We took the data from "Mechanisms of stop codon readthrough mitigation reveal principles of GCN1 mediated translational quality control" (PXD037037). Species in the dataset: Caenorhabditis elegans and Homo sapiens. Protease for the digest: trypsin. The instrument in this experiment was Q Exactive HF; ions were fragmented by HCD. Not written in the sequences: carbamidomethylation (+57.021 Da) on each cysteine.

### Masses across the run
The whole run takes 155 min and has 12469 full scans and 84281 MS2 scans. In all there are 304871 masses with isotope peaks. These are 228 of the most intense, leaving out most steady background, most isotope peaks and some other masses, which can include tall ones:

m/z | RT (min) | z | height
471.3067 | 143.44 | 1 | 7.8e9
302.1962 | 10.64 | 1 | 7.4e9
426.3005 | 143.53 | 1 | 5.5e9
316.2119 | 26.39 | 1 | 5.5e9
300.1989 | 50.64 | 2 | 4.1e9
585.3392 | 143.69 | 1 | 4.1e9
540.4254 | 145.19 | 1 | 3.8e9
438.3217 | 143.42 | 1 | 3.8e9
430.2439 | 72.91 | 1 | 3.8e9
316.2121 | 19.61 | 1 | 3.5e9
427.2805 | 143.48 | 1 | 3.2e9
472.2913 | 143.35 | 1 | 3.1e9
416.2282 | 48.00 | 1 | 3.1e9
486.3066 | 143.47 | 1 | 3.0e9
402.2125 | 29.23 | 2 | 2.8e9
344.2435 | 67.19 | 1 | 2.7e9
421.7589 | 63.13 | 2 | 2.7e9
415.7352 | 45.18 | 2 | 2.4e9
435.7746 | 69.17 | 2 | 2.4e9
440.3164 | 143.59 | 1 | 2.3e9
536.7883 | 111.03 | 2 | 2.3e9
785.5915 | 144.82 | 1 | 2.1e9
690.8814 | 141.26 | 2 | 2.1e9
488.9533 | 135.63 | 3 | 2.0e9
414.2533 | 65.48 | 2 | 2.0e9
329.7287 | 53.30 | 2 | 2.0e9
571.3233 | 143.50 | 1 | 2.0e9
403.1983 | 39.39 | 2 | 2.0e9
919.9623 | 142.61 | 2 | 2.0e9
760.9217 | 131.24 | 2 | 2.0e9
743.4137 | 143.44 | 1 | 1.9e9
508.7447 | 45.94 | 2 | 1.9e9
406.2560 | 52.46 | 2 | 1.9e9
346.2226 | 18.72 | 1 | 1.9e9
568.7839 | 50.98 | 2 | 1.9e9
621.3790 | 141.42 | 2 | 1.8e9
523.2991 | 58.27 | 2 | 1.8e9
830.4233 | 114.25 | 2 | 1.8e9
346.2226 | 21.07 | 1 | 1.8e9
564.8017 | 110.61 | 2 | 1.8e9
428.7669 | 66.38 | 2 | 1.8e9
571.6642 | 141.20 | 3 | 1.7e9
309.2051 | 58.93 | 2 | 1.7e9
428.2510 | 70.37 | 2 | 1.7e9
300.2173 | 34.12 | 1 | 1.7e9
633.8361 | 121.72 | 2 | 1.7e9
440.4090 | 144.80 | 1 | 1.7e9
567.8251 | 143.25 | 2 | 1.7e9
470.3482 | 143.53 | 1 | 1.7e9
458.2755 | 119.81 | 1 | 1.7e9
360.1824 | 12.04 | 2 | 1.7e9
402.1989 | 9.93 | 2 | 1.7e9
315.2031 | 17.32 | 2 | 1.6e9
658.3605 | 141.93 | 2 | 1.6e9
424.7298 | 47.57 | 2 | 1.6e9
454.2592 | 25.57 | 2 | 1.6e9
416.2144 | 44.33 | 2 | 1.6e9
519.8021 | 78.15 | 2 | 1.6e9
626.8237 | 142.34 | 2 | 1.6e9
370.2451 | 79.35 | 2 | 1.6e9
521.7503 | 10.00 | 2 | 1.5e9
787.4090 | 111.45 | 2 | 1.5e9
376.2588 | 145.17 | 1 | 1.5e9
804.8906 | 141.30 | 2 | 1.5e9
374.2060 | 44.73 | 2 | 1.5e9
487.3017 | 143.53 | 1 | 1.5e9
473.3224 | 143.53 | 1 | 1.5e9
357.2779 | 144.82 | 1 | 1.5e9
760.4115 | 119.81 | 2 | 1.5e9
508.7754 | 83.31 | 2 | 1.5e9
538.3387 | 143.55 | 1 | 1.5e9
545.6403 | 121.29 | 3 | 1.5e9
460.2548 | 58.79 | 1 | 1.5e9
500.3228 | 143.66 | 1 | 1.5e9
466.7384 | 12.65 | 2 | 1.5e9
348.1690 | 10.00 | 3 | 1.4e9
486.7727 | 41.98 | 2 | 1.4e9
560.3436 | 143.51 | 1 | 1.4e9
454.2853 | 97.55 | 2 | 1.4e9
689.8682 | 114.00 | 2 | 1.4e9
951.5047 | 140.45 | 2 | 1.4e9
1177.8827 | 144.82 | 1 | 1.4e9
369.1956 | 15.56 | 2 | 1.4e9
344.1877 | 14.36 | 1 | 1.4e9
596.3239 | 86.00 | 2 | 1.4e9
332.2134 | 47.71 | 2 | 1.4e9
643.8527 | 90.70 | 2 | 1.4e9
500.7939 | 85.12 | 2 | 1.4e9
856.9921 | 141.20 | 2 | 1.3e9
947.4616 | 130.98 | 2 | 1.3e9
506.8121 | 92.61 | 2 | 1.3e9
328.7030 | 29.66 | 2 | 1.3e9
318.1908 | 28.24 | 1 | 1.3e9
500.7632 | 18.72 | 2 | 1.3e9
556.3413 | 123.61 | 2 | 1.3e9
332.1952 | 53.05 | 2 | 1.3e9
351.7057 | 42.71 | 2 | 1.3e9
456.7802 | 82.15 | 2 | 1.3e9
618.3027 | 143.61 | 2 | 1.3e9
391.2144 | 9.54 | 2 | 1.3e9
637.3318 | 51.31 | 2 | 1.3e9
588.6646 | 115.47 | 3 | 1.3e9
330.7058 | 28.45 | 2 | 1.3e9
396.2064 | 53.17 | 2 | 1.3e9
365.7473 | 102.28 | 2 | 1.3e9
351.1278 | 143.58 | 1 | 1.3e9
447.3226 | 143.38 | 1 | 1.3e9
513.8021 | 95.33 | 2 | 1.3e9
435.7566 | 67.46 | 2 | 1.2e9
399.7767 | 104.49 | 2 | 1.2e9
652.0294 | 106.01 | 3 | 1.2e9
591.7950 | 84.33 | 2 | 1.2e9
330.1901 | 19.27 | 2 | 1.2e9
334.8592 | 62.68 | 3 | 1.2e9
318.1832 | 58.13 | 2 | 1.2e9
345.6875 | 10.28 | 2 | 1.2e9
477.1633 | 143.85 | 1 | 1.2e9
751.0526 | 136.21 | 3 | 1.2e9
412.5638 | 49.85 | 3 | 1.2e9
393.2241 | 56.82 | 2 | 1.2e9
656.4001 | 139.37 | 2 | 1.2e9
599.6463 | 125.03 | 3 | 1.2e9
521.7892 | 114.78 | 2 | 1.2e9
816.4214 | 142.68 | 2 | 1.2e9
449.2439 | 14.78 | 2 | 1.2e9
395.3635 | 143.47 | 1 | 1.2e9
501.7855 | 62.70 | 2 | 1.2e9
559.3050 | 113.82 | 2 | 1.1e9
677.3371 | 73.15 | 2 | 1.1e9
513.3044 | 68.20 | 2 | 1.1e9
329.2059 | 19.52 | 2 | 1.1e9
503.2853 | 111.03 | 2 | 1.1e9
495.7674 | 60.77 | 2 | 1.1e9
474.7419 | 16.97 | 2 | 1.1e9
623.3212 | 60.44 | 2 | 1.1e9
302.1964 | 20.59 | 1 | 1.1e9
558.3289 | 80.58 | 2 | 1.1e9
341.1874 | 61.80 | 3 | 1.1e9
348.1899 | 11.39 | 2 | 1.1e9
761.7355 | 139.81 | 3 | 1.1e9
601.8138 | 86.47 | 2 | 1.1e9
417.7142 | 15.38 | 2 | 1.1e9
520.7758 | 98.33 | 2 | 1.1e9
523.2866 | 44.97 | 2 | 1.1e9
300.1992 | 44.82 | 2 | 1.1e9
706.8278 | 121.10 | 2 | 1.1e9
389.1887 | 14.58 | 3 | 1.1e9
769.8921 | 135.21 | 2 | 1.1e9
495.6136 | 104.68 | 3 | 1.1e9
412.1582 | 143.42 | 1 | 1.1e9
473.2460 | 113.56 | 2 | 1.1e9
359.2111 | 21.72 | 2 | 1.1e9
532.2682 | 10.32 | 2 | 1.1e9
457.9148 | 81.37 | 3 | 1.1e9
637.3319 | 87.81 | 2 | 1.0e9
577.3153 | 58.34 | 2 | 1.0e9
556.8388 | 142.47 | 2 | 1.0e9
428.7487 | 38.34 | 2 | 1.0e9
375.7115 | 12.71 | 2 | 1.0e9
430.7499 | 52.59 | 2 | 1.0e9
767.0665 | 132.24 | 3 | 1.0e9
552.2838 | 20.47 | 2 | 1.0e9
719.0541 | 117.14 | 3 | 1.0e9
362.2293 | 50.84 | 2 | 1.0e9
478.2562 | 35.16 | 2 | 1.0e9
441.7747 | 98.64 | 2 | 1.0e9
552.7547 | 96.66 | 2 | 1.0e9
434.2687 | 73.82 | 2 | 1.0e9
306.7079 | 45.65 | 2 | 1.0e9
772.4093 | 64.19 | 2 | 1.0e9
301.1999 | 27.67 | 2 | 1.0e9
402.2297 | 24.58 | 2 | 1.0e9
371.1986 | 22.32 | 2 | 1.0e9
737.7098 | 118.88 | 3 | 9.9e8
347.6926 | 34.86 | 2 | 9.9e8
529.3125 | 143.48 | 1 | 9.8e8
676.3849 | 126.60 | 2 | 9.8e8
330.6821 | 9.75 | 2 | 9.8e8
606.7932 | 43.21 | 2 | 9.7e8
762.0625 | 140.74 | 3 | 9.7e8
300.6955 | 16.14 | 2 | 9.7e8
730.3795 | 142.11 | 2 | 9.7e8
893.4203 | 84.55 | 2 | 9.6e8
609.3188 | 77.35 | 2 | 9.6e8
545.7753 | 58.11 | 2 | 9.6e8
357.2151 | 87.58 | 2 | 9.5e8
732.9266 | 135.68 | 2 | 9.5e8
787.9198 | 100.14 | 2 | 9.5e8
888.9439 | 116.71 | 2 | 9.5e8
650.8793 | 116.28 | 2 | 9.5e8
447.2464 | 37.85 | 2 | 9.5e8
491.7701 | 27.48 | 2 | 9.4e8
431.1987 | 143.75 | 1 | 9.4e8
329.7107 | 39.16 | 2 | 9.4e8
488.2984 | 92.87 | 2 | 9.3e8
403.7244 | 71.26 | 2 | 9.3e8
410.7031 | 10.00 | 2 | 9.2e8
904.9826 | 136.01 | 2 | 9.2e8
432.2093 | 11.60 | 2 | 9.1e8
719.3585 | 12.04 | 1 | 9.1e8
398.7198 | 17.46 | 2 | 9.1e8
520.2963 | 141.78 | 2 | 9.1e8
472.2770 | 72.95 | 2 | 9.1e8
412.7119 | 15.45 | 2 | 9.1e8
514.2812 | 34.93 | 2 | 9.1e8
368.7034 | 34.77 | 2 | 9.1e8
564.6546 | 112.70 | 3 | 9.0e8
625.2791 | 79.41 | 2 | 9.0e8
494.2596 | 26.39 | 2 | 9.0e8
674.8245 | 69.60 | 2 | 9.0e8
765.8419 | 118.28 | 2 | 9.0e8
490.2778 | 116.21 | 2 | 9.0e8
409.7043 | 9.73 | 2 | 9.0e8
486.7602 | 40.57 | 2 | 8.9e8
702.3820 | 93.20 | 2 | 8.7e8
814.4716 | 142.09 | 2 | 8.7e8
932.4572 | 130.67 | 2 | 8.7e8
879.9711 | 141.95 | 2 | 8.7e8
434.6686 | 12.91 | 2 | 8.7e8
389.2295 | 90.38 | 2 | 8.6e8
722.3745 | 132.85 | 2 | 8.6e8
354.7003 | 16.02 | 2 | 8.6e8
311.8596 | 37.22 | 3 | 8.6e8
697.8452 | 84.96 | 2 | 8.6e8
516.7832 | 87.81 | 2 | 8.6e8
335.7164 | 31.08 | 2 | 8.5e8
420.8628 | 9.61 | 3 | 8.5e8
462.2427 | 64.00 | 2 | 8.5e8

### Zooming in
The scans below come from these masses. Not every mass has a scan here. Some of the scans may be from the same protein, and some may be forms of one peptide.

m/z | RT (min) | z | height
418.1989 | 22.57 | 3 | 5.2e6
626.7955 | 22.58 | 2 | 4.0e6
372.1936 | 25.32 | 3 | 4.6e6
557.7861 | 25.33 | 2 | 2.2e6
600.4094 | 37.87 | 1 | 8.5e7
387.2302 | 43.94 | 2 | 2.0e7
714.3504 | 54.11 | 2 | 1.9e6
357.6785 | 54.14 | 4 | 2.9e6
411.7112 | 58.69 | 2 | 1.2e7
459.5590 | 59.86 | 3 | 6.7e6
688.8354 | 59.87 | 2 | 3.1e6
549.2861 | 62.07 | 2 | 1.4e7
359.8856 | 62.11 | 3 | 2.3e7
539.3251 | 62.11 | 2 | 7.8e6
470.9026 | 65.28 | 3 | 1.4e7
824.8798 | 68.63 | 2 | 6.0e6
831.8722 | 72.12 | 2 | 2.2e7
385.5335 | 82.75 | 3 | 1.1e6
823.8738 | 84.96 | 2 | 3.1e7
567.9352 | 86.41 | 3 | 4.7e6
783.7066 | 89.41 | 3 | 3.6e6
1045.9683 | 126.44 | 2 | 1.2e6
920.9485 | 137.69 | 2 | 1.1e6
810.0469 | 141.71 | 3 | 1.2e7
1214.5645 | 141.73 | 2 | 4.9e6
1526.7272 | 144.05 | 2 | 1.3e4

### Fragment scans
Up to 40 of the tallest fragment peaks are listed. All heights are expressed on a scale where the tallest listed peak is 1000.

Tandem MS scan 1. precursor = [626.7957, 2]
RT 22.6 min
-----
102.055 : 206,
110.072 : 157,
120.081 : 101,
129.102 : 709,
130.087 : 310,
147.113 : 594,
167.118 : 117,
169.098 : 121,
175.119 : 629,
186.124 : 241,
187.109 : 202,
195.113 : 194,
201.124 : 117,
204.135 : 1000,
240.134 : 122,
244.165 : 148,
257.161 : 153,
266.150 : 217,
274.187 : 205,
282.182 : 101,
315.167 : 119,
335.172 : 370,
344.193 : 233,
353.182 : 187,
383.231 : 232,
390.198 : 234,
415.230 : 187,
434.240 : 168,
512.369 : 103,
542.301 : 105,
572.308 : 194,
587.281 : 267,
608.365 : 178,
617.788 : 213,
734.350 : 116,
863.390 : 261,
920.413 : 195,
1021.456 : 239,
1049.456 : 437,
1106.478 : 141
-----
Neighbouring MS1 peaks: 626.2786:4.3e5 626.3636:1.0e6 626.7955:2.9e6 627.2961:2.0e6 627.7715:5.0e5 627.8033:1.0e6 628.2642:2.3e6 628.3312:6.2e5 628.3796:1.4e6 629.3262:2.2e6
Assignments: {"y1": 147.113, "y2": 204.135, "y4": 390.198, "b5": 587.281, "b6": 734.350, "b7": 863.390, "b8": 920.413, "b9": 1049.456, "b10": 1106.478, "y1-H2O": 129.102, "y1-NH3": 130.087, "y2-H2O": 186.124, "y2-NH3": 187.109, "y3-H2O": 315.167, "a2": 201.124, "a9": 1021.456, "prec-H2O++": 617.788, "immonium E": 102.055, "immonium F": 120.081}
Sequence: VERSDFEGEGK - 99%
From: Nucleoside hydrolase (Y43F8C.13, Q9XWN7)

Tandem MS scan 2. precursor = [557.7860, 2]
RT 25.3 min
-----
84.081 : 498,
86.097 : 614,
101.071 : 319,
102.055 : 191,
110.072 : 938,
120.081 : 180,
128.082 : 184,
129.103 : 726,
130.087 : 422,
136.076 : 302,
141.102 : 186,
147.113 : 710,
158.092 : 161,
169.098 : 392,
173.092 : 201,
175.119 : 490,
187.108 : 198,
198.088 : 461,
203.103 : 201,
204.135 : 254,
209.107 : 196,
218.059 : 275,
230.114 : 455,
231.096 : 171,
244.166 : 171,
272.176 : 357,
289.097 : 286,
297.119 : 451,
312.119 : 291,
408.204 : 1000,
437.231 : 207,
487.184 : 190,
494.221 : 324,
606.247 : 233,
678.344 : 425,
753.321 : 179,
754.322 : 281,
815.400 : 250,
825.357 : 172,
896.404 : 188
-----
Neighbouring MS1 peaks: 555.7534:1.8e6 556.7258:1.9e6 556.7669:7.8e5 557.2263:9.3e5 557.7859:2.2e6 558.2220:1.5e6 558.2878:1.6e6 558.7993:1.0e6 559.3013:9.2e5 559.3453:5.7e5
Assignments: {"y1": 147.113, "y2": 204.135, "y8": 678.344, "y9": 815.400, "y9++": 408.204, "b3": 437.231, "y1-H2O": 129.103, "y1-NH3": 130.087, "y2-NH3": 187.108, "y5-H2O++": 209.107, "a2": 272.176, "int(AT)": 173.092, "immonium K-NH3": 84.081, "immonium L/I": 86.097, "immonium H": 110.072}
Sequence: WLHAATSGSGK - 90%
From: Nucleoside hydrolase (Y43F8C.13, Q9XWN7)

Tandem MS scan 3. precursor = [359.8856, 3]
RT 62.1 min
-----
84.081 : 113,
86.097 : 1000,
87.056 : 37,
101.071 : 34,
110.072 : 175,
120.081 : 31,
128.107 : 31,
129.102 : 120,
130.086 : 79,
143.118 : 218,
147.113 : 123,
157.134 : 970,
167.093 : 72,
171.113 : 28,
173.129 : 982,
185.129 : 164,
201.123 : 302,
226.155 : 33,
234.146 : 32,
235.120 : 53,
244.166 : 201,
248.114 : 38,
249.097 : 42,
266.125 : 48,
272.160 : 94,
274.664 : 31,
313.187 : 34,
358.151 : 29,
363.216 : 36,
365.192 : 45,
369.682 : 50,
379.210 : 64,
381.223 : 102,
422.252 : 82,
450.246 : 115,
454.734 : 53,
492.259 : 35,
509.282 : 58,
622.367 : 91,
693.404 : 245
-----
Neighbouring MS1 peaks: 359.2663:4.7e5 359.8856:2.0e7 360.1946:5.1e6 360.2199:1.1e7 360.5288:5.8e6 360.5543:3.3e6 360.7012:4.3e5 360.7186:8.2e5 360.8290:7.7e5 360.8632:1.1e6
Assignments: {"y1": 147.113, "y2": 244.166, "y3": 381.223, "y4": 509.282, "y5": 622.367, "y6": 693.404, "b2": 185.129, "b3": 272.160, "y1-H2O": 129.102, "y1-NH3": 130.086, "y2-H2O": 226.155, "y3-H2O": 363.216, "y4-NH3": 492.259, "a2": 157.134, "int(IS-CO)": 173.129, "int(IS)": 201.123, "int(HP)": 235.120, "int(QH)": 266.125, "int(ALQ)": 313.187, "int(LQH)": 379.210, "int(ALQH)": 450.246, "immonium K-NH3": 84.081, "immonium L/I": 86.097, "immonium Q": 101.071, "immonium H": 110.072}
Sequence: AISLALQHPK - 99%
From: Nucleoside hydrolase (Y43F8C.13, Q9XWN7)

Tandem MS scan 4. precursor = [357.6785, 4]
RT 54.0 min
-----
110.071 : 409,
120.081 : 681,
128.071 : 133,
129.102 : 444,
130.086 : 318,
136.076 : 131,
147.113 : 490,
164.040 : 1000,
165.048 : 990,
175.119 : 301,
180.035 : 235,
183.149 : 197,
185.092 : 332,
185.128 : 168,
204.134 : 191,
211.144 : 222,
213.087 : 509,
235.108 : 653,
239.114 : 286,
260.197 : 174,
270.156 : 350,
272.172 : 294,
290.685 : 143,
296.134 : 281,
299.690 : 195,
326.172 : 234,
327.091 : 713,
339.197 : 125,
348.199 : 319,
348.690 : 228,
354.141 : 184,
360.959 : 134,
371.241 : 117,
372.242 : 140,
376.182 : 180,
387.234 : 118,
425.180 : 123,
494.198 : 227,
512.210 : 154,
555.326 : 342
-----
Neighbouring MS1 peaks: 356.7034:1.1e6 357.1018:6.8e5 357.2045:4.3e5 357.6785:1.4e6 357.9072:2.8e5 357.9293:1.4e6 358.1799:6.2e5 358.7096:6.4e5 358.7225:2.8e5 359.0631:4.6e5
Assignments: {"y1": 147.113, "y2": 260.197, "y5": 555.326, "b2": 239.114, "b3": 354.141, "b4": 425.180, "b5": 512.210, "y1-H2O": 129.102, "y1-NH3": 130.086, "b5-H2O": 494.198, "int(SAH)": 296.134, "immonium H": 110.071, "immonium F": 120.081}
Sequence: THDASVDFSAHLK - 99%
From: Nucleoside hydrolase (Y43F8C.13, Q9XWN7)

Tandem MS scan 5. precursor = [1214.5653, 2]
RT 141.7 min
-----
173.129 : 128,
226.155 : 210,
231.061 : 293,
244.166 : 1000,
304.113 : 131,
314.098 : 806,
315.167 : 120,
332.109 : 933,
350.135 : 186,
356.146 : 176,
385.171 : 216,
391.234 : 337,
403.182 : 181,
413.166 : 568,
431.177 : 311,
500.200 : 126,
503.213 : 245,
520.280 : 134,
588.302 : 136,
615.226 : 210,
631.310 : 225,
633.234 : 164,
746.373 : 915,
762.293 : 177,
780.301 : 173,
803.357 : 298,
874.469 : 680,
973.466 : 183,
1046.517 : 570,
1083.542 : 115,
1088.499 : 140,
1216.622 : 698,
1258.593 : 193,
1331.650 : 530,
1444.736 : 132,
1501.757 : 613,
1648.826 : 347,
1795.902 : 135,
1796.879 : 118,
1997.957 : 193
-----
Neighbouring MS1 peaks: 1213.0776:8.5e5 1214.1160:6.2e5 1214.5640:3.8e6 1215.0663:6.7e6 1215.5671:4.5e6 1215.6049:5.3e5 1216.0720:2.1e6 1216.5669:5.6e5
Assignments: {"y2": 244.166, "y3": 391.234, "y4": 520.280, "y6": 746.373, "y7": 874.469, "y9": 1046.517, "y11": 1216.622, "y12": 1331.650, "y13": 1444.736, "y14": 1501.757, "y15": 1648.826, "y16": 1795.902, "y18": 1997.957, "b2": 231.061, "b3": 332.109, "b4": 431.177, "b6": 633.234, "b7": 780.301, "y2-H2O": 226.155, "y5-H2O": 631.310, "b3-H2O": 314.098, "b4-H2O": 413.166, "b5-H2O": 500.200, "b6-H2O": 615.226, "b7-H2O": 762.293, "a3": 304.113, "a4": 403.182, "int(SDF)": 350.135, "int(PEE)": 356.146, "int(PEEF)": 503.213}
Sequence: DDTVSDFFGIDGIGDKPEEFPK - 99%
From: Nucleoside hydrolase (Y43F8C.13, Q9XWN7)

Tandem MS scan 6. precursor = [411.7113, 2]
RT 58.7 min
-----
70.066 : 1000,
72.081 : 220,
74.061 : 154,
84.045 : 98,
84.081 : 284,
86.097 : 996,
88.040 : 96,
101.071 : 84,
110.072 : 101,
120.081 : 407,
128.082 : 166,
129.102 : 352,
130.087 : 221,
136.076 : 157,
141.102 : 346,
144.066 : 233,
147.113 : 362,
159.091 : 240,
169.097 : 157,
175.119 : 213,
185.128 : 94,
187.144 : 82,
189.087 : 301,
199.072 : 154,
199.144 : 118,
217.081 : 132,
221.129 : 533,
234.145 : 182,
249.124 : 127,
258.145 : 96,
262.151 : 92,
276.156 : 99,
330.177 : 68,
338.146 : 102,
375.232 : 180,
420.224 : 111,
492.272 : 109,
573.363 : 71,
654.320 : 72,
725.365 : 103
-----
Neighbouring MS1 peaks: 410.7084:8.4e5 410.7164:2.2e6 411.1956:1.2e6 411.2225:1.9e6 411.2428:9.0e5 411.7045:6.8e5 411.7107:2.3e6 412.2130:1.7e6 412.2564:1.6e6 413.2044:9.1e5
Assignments: {"y1": 147.113, "y2": 234.145, "y3": 420.224, "y5": 654.320, "y6": 725.365, "b2": 169.097, "y1-H2O": 129.102, "y1-NH3": 130.087, "a2": 141.102, "immonium P": 70.066, "immonium K-NH3": 84.081, "immonium F": 120.081, "immonium W": 159.091}
Sequence: PASFWSK - 98%
From: Ufm1-specific protease (odr-8, Q94218)

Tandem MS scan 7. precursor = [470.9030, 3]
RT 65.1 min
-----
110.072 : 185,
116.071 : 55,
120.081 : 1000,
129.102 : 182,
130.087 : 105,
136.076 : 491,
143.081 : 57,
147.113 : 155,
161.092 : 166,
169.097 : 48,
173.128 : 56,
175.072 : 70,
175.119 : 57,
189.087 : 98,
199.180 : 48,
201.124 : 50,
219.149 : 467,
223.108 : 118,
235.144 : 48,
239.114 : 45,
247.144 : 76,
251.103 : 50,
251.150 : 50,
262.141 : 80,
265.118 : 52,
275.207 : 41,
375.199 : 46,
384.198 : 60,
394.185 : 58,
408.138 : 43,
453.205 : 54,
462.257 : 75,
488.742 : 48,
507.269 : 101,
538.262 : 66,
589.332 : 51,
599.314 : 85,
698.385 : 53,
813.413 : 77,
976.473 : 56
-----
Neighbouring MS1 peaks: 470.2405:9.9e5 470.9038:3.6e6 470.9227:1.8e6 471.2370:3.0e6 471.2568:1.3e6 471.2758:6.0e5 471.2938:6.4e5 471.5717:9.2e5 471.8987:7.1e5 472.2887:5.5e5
Assignments: {"y1": 147.113, "y2": 262.141, "y4": 462.257, "y5": 599.314, "y6": 698.385, "y7": 813.413, "y8": 976.473, "y8++": 488.742, "b2": 247.144, "y1-H2O": 129.102, "y1-NH3": 130.087, "a2": 219.149, "int(TS-CO)": 161.092, "int(VT-CO)": 173.128, "int(TS)": 189.087, "int(VT)": 201.124, "int(SY-CO)": 223.108, "int(HT)": 239.114, "int(SY)": 251.103, "immonium H": 110.072, "immonium F": 120.081, "immonium Y": 136.076}
Sequence: FVTSYDVHTVDK - 99%
From: Nucleoside hydrolase (Y43F8C.13, Q9XWN7)

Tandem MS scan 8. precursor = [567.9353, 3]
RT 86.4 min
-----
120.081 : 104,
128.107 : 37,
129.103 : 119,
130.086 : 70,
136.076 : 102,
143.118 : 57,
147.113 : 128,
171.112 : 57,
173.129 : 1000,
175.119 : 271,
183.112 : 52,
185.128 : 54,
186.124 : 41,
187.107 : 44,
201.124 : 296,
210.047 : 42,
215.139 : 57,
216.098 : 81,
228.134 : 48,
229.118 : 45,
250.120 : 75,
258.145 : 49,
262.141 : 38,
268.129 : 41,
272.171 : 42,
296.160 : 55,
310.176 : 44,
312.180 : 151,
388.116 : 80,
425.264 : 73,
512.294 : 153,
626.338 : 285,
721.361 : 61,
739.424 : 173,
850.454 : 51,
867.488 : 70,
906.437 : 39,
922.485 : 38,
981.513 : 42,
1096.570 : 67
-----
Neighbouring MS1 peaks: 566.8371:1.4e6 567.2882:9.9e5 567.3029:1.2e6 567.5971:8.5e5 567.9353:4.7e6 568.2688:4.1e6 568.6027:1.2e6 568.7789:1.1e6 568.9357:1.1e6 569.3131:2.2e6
Assignments: {"y1": 175.119, "y2": 312.180, "y3": 425.264, "y4": 512.294, "y5": 626.338, "y6": 739.424, "y7": 867.488, "y8": 981.513, "b2": 201.124, "y7-NH3": 850.454, "b2-H2O": 183.112, "a2": 173.129, "int(LN)": 228.134}
Sequence: SLEEM[+15.9949]DNQLNSLHR - 99%
From: Myosin-3 (myo-3, P12844)

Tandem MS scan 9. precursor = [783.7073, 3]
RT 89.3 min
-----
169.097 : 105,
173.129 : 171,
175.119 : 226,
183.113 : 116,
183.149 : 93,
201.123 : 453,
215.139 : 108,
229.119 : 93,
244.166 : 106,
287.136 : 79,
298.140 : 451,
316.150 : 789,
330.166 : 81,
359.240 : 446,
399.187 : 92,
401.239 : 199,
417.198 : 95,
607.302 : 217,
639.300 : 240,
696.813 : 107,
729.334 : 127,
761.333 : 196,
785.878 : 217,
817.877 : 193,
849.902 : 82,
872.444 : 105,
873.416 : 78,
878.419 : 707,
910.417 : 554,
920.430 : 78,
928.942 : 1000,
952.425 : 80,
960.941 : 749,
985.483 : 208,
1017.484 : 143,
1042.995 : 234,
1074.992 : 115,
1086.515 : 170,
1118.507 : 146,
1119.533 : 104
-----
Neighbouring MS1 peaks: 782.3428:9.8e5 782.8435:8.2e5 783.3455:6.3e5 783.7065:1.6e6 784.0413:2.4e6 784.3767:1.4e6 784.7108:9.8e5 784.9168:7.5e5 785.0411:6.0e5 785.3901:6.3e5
Assignments: {"y1": 175.119, "y3": 359.240, "y10++": 639.300, "y11++": 696.813, "y12++": 761.333, "y13++": 817.877, "y15++": 910.417, "y16++": 960.941, "y17++": 1017.484, "y18++": 1074.992, "y19++": 1118.507, "b2": 201.123, "b3": 316.150, "y10-CH4SO++": 607.302, "y12-CH4SO++": 729.334, "y13-CH4SO++": 785.878, "y15-CH4SO++": 878.419, "y16-CH4SO++": 928.942, "y16-NH3++": 952.425, "y17-CH4SO++": 985.483, "y18-CH4SO++": 1042.995, "y19-CH4SO++": 1086.515, "b2-H2O": 183.113, "b3-H2O": 298.140, "a2": 173.129, "int(IT)": 215.139, "int(DI)": 229.119, "int(TGQ)": 287.136, "int(DIT)": 330.166, "int(SDIT)": 417.198}
Sequence: LSDITGQLEDM[+15.9949]QERNEDLAR - 99%
From: Myosin-3 (myo-3, P12844)

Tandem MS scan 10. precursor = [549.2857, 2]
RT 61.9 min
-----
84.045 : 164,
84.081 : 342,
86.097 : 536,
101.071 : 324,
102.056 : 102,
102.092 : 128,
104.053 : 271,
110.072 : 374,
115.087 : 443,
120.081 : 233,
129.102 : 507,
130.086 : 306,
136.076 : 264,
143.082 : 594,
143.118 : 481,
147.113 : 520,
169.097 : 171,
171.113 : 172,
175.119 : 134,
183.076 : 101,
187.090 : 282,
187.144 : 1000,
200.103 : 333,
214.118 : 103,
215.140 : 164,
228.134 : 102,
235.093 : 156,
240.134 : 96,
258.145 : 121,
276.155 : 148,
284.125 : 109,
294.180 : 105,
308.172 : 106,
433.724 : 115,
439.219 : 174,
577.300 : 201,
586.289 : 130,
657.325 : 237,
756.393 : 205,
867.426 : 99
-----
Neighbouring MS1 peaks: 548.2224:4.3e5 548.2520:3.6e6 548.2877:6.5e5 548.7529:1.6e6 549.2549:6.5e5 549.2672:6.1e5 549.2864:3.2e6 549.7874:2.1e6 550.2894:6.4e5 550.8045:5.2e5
Assignments: {"y1": 147.113, "y2": 276.155, "y3": 439.219, "y4": 586.289, "y5": 657.325, "y6": 756.393, "b2": 143.082, "b3": 214.118, "y1-H2O": 129.102, "y1-NH3": 130.086, "y2-H2O": 258.145, "y7-NH3": 867.426, "y7-H2O++": 433.724, "a2": 115.087, "immonium E-H2O": 84.045, "immonium K-NH3": 84.081, "immonium Q": 101.071, "immonium E": 102.056, "immonium F": 120.081, "immonium Y": 136.076}
Sequence: AAAQVAFYEK - 99%
From: Myosin-3 (myo-3, P12844)

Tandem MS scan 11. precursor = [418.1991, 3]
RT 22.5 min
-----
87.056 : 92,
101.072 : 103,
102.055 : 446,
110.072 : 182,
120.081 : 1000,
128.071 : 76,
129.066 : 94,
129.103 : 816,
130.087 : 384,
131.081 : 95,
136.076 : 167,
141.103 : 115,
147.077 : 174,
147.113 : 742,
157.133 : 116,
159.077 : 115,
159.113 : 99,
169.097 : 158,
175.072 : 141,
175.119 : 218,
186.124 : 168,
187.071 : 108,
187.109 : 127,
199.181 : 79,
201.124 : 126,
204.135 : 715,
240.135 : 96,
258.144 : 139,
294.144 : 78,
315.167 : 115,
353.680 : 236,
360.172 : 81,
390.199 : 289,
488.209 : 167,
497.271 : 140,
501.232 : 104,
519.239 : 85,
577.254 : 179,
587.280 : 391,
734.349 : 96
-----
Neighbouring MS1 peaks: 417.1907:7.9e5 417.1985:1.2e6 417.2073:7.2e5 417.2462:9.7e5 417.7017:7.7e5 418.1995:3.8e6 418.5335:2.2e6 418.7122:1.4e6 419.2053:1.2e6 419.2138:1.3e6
Same neutral mass as scan 1, in a different charge state and at about the same time. Recurring here: scan 1's b5, b6, y1, y2 and y4.
Assignments: {"y1": 147.113, "y2": 204.135, "y4": 390.199, "y5": 519.239, "y10++": 577.254, "b5": 587.280, "b5++": 294.144, "b6": 734.349, "y1-H2O": 129.103, "y1-NH3": 130.087, "y2-H2O": 186.124, "y2-NH3": 187.109, "y3-H2O": 315.167, "y5-H2O": 501.232, "a2": 201.124, "int(EG-CO)": 159.077, "int(EG)": 187.071, "int(ERSD)": 488.209, "immonium E": 102.055, "immonium F": 120.081}
Sequence: VERSDFEGEGK - 99%
From: Nucleoside hydrolase (Y43F8C.13, Q9XWN7)

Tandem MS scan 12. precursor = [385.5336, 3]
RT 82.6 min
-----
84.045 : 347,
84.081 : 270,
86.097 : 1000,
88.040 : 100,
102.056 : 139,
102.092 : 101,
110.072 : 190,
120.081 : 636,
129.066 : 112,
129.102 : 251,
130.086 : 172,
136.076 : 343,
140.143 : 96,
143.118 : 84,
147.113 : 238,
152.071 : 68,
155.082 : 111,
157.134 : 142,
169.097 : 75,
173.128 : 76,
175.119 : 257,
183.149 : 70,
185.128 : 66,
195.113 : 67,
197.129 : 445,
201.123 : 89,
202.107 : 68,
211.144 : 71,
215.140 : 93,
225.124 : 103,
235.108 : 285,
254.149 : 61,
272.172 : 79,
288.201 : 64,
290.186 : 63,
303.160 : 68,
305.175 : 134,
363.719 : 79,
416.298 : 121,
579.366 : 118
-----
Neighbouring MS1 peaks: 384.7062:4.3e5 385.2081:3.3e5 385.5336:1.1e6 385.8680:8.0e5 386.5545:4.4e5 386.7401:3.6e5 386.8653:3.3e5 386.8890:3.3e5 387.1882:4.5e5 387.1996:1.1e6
Assignments: no ion series assigned
Sequence: unknown

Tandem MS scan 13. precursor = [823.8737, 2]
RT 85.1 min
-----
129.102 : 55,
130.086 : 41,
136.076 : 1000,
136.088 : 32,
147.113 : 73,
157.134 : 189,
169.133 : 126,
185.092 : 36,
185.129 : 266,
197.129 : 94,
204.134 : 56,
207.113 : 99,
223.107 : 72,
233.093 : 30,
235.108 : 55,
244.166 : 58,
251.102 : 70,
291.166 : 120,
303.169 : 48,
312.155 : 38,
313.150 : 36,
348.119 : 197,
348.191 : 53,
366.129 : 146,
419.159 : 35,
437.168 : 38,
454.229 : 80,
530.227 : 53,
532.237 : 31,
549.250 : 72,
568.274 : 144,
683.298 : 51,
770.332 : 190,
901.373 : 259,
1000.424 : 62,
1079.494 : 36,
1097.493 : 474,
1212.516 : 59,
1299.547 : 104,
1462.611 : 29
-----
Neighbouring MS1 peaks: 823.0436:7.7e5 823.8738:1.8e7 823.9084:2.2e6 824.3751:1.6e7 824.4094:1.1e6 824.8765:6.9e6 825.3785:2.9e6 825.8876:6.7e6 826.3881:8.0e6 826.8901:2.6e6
Assignments: {"y1": 147.113, "y2": 204.134, "y3": 291.166, "y4": 454.229, "y5": 568.274, "y6": 683.298, "y7": 770.332, "y8": 901.373, "y10": 1097.493, "y10++": 549.250, "y11": 1212.516, "y12": 1299.547, "y13": 1462.611, "b2": 185.129, "b3": 348.191, "y1-H2O": 129.102, "y1-NH3": 130.086, "b5-H2O": 532.237, "a2": 157.134, "int(PV-CO)": 169.133, "int(PV)": 197.129, "int(AY-CO)": 207.113, "int(YS-CO)": 223.107, "int(YS-H2O)": 233.093, "int(AY)": 235.108, "int(YS)": 251.102, "int(DPV)": 312.155, "int(YSD-H2O)": 348.119, "int(YSD)": 366.129, "int(AYSD)": 437.168, "int(PVMSD)": 530.227, "immonium Y": 136.076}
Sequence: LAYSDPVMSDNYSGK - 99%
From: Probable NADH dehydrogenase [ubiquinone] iron-sulfur protein 2, mitochondrial (gas-1, Q93873)

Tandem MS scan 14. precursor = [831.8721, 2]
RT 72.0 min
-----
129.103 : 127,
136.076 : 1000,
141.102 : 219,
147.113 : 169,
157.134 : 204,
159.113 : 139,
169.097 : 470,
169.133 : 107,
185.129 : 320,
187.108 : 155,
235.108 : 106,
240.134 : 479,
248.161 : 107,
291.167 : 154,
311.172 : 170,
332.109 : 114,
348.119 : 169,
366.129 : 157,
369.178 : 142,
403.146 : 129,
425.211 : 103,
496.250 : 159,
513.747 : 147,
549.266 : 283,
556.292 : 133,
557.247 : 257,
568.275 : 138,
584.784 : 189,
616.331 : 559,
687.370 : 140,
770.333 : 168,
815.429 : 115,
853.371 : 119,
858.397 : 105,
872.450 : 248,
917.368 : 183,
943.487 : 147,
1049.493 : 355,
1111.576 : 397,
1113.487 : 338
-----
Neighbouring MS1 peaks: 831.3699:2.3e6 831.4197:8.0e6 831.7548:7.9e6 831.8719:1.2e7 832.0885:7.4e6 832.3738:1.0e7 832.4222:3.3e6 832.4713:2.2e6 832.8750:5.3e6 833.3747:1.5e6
Compared with scan 13, this peptide measures about 16.00 Da heavier. Shared peaks include that scan's b2, y1, y3, y5 and y7. Shifted by that mass, divided by the ion's charge: that scan's y8 to 917.368, y10 to 1113.487, y10++ to 557.247.
Assignments: {"y1": 147.113, "y3": 291.167, "y5": 568.275, "y7": 770.333, "y8": 917.368, "y10": 1113.487, "y10++": 557.247, "b2": 185.129, "y1-H2O": 129.103, "y2-NH3": 187.108, "y8-CH4SO": 853.371, "y10-CH4SO": 1049.493, "a2": 157.134, "int(YSD-H2O)": 348.119, "int(YSD)": 366.129, "immonium Y": 136.076}
Sequence: LAYSDPVM[+15.9949]SDNYSGK - 99%
From: Probable NADH dehydrogenase [ubiquinone] iron-sulfur protein 2, mitochondrial (gas-1, Q93873)

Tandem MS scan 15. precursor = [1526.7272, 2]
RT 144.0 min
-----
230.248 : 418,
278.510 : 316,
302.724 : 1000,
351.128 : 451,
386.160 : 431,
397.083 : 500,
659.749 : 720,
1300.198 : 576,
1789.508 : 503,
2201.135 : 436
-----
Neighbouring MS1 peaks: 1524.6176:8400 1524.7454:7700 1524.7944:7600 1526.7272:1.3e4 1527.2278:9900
Assignments: {"b4": 386.160}
Sequence: NAEAECIELREQNNDLNAHVSALTGQR - 60%
From: Myosin-3 (myo-3, P12844), if the peptide is right

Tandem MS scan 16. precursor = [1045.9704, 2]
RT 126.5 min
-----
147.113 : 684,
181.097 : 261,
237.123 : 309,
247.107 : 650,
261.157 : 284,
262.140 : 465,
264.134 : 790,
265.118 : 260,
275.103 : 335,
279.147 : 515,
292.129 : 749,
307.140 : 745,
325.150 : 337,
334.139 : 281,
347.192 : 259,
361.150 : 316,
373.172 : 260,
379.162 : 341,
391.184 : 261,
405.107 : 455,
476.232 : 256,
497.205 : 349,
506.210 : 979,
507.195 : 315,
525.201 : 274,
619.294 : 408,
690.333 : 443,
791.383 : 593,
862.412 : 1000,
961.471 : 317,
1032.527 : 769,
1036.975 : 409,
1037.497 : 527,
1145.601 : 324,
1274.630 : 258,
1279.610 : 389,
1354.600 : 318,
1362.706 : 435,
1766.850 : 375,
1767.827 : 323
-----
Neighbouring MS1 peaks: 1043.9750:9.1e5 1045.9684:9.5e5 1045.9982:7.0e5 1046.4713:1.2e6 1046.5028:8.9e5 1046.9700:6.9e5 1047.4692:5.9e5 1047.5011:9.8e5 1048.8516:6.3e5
Assignments: {"y1": 147.113, "y2": 262.140, "y3": 391.184, "y4": 506.210, "y5": 619.294, "y6": 690.333, "y7": 791.383, "y8": 862.412, "y9": 961.471, "y10": 1032.527, "y11": 1145.601, "y12": 1274.630, "b2": 292.129, "b3": 379.162, "y3-H2O": 373.172, "b2-NH3": 275.103, "b3-H2O": 361.150, "b4-NH3": 525.201, "a2": 264.134, "prec-H2O++": 1036.975, "int(CDE)": 405.107}
Sequence: QYSYCDEIAVATAIDEDK - 99%
From: Nucleoside hydrolase (Y43F8C.13, Q9XWN7)

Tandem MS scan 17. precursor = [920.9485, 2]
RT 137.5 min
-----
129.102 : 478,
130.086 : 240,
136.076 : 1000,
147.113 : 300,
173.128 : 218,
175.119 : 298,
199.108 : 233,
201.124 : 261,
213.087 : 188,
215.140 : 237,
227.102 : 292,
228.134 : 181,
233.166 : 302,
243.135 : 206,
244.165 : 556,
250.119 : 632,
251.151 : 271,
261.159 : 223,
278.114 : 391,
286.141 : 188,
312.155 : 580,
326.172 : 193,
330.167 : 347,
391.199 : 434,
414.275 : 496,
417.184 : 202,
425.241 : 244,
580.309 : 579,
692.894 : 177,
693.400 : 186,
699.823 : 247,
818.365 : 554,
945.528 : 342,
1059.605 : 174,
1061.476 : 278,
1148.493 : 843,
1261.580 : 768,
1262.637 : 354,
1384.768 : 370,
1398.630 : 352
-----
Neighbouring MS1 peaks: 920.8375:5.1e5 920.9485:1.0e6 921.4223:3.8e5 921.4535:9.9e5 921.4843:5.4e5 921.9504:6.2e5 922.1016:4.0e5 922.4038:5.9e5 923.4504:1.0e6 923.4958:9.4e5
Assignments: {"y1": 175.119, "y3": 391.199, "y7": 818.365, "y9": 1061.476, "y10": 1148.493, "y11": 1261.580, "y12": 1398.630, "y12++": 699.823, "b2": 243.135, "b3": 330.167, "b5": 580.309, "b6": 693.400, "b3-H2O": 312.155, "b4-H2O": 425.241, "a2": 215.140, "int(LS-CO)": 173.128, "int(PE-CO)": 199.108, "int(LS)": 201.124, "int(PE)": 227.102, "int(LH)": 251.151}
Sequence: [+42.0106]-SLSLHLSGWPENSESR - 99%
From: Sodium-dependent high-affinity dicarboxylate transporter 3 (nac-3, Q21339)

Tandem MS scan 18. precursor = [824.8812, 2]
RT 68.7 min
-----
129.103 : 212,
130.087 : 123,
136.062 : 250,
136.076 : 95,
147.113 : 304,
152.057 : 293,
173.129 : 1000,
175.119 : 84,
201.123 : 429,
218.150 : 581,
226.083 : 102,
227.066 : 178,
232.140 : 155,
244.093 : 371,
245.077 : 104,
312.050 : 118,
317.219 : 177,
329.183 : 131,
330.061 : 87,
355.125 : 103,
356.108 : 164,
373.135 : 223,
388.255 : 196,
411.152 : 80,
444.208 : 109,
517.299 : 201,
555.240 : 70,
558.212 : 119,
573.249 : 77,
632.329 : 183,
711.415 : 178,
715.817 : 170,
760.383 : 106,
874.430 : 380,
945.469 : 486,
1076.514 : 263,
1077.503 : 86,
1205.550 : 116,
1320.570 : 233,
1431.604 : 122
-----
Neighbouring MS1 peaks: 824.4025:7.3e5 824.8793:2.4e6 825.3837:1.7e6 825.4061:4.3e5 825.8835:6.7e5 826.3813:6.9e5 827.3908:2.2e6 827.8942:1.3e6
Assignments: {"y1": 147.113, "y2": 218.150, "y3": 317.219, "y4": 388.255, "y5": 517.299, "y6": 632.329, "y7": 760.383, "y8": 874.430, "y9": 945.469, "y10": 1076.514, "y11": 1205.550, "y12": 1320.570, "b2": 201.123, "b3": 329.183, "b4": 444.208, "b5": 573.249, "b13": 1431.604, "y1-H2O": 129.103, "y1-NH3": 130.087, "y13-H2O++": 715.817, "b5-H2O": 555.240, "a2": 173.129, "int(DE-H2O)": 227.066, "int(QD)": 244.093, "int(DE)": 245.077, "int(QDE-H2O)": 355.125, "int(QDE)": 373.135}
Sequence: SLQDEMANQDEAVAK - 99%
From: Myosin-3 (myo-3, P12844)

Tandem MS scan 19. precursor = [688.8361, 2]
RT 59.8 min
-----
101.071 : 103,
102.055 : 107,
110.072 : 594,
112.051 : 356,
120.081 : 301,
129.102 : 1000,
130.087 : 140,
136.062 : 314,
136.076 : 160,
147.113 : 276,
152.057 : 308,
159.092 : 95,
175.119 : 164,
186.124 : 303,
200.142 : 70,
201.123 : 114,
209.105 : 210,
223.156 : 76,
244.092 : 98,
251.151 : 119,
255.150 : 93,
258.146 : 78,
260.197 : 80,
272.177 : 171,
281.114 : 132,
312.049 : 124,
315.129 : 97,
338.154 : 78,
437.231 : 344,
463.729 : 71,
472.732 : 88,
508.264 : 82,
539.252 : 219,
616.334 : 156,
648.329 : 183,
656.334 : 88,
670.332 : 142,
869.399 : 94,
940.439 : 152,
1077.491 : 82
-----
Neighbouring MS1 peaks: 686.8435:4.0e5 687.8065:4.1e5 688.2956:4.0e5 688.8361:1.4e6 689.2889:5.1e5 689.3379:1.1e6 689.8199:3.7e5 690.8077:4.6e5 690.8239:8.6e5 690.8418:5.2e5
Compared with scan 2, the neutral mass is about 262.10 Da heavier. The peaks in common include that scan's b3. Moved by the same mass, divided by the ion's charge: that scan's y8 to 940.439 (y10 here), y9 to 1077.491 (y11 here), y9++ to 539.252 (y11++ here).
Assignments: {"y2": 281.114, "y9": 869.399, "y10": 940.439, "y11": 1077.491, "y11++": 539.252, "b3": 437.231, "b4": 508.264, "a2": 272.177, "immonium H": 110.072, "immonium F": 120.081, "immonium W": 159.092}
Sequence: WLHAATSGSGKFD - 90%
From: Nucleoside hydrolase (Y43F8C.13, Q9XWN7)

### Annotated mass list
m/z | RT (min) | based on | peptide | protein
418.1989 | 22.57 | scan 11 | VERSDFEGEGK | Y43F8C.13
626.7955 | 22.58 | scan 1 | VERSDFEGEGK | Y43F8C.13
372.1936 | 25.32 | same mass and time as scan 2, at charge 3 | WLHAATSGSGK | Y43F8C.13
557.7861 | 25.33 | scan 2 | WLHAATSGSGK | Y43F8C.13
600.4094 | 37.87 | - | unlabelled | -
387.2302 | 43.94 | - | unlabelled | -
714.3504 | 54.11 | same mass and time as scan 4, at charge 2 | THDASVDFSAHLK | Y43F8C.13
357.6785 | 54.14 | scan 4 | THDASVDFSAHLK | Y43F8C.13
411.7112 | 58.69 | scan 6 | PASFWSK | odr-8
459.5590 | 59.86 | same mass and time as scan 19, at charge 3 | WLHAATSGSGKFD | Y43F8C.13
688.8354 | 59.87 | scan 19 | WLHAATSGSGKFD | Y43F8C.13
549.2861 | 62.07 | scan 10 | AAAQVAFYEK | myo-3
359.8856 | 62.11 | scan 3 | AISLALQHPK | Y43F8C.13
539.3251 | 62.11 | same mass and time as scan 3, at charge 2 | AISLALQHPK | Y43F8C.13
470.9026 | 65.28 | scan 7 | FVTSYDVHTVDK | Y43F8C.13
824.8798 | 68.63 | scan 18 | SLQDEMANQDEAVAK | myo-3
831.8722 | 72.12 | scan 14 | LAYSDPVM[+15.9949]SDNYSGK | gas-1
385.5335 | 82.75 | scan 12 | unlabelled | -
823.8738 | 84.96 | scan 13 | LAYSDPVMSDNYSGK | gas-1
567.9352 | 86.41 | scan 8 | SLEEM[+15.9949]DNQLNSLHR | myo-3
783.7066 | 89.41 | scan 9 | LSDITGQLEDM[+15.9949]QERNEDLAR | myo-3
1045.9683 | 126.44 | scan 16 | QYSYCDEIAVATAIDEDK | Y43F8C.13
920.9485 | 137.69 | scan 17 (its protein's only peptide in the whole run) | [+42.0106]-SLSLHLSGWPENSESR | nac-3 (rests on one peptide)
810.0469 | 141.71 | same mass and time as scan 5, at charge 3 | DDTVSDFFGIDGIGDKPEEFPK | Y43F8C.13
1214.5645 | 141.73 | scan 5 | DDTVSDFFGIDGIGDKPEEFPK | Y43F8C.13
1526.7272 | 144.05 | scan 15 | NAEAECIELREQNNDLNAHVSALTGQR (uncertain) | myo-3, if the peptide is right

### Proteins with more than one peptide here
- Scans 1, 2, 3, 4, 5, 7, 11, 16 and 19: 8 peptides of Nucleoside hydrolase (Y43F8C.13, Q9XWN7). These scans cover residues 21-30, 80-112, 211-223, 249-266 and 314-338 of its 338 residues.
- Scans 8, 9, 10 and 18: 4 peptides of Myosin-3 (myo-3, P12844). These scans cover residues 932-951, 990-1004, 1303-1316 and 1448-1457 of its 1969 residues. Scan 15 may belong here too.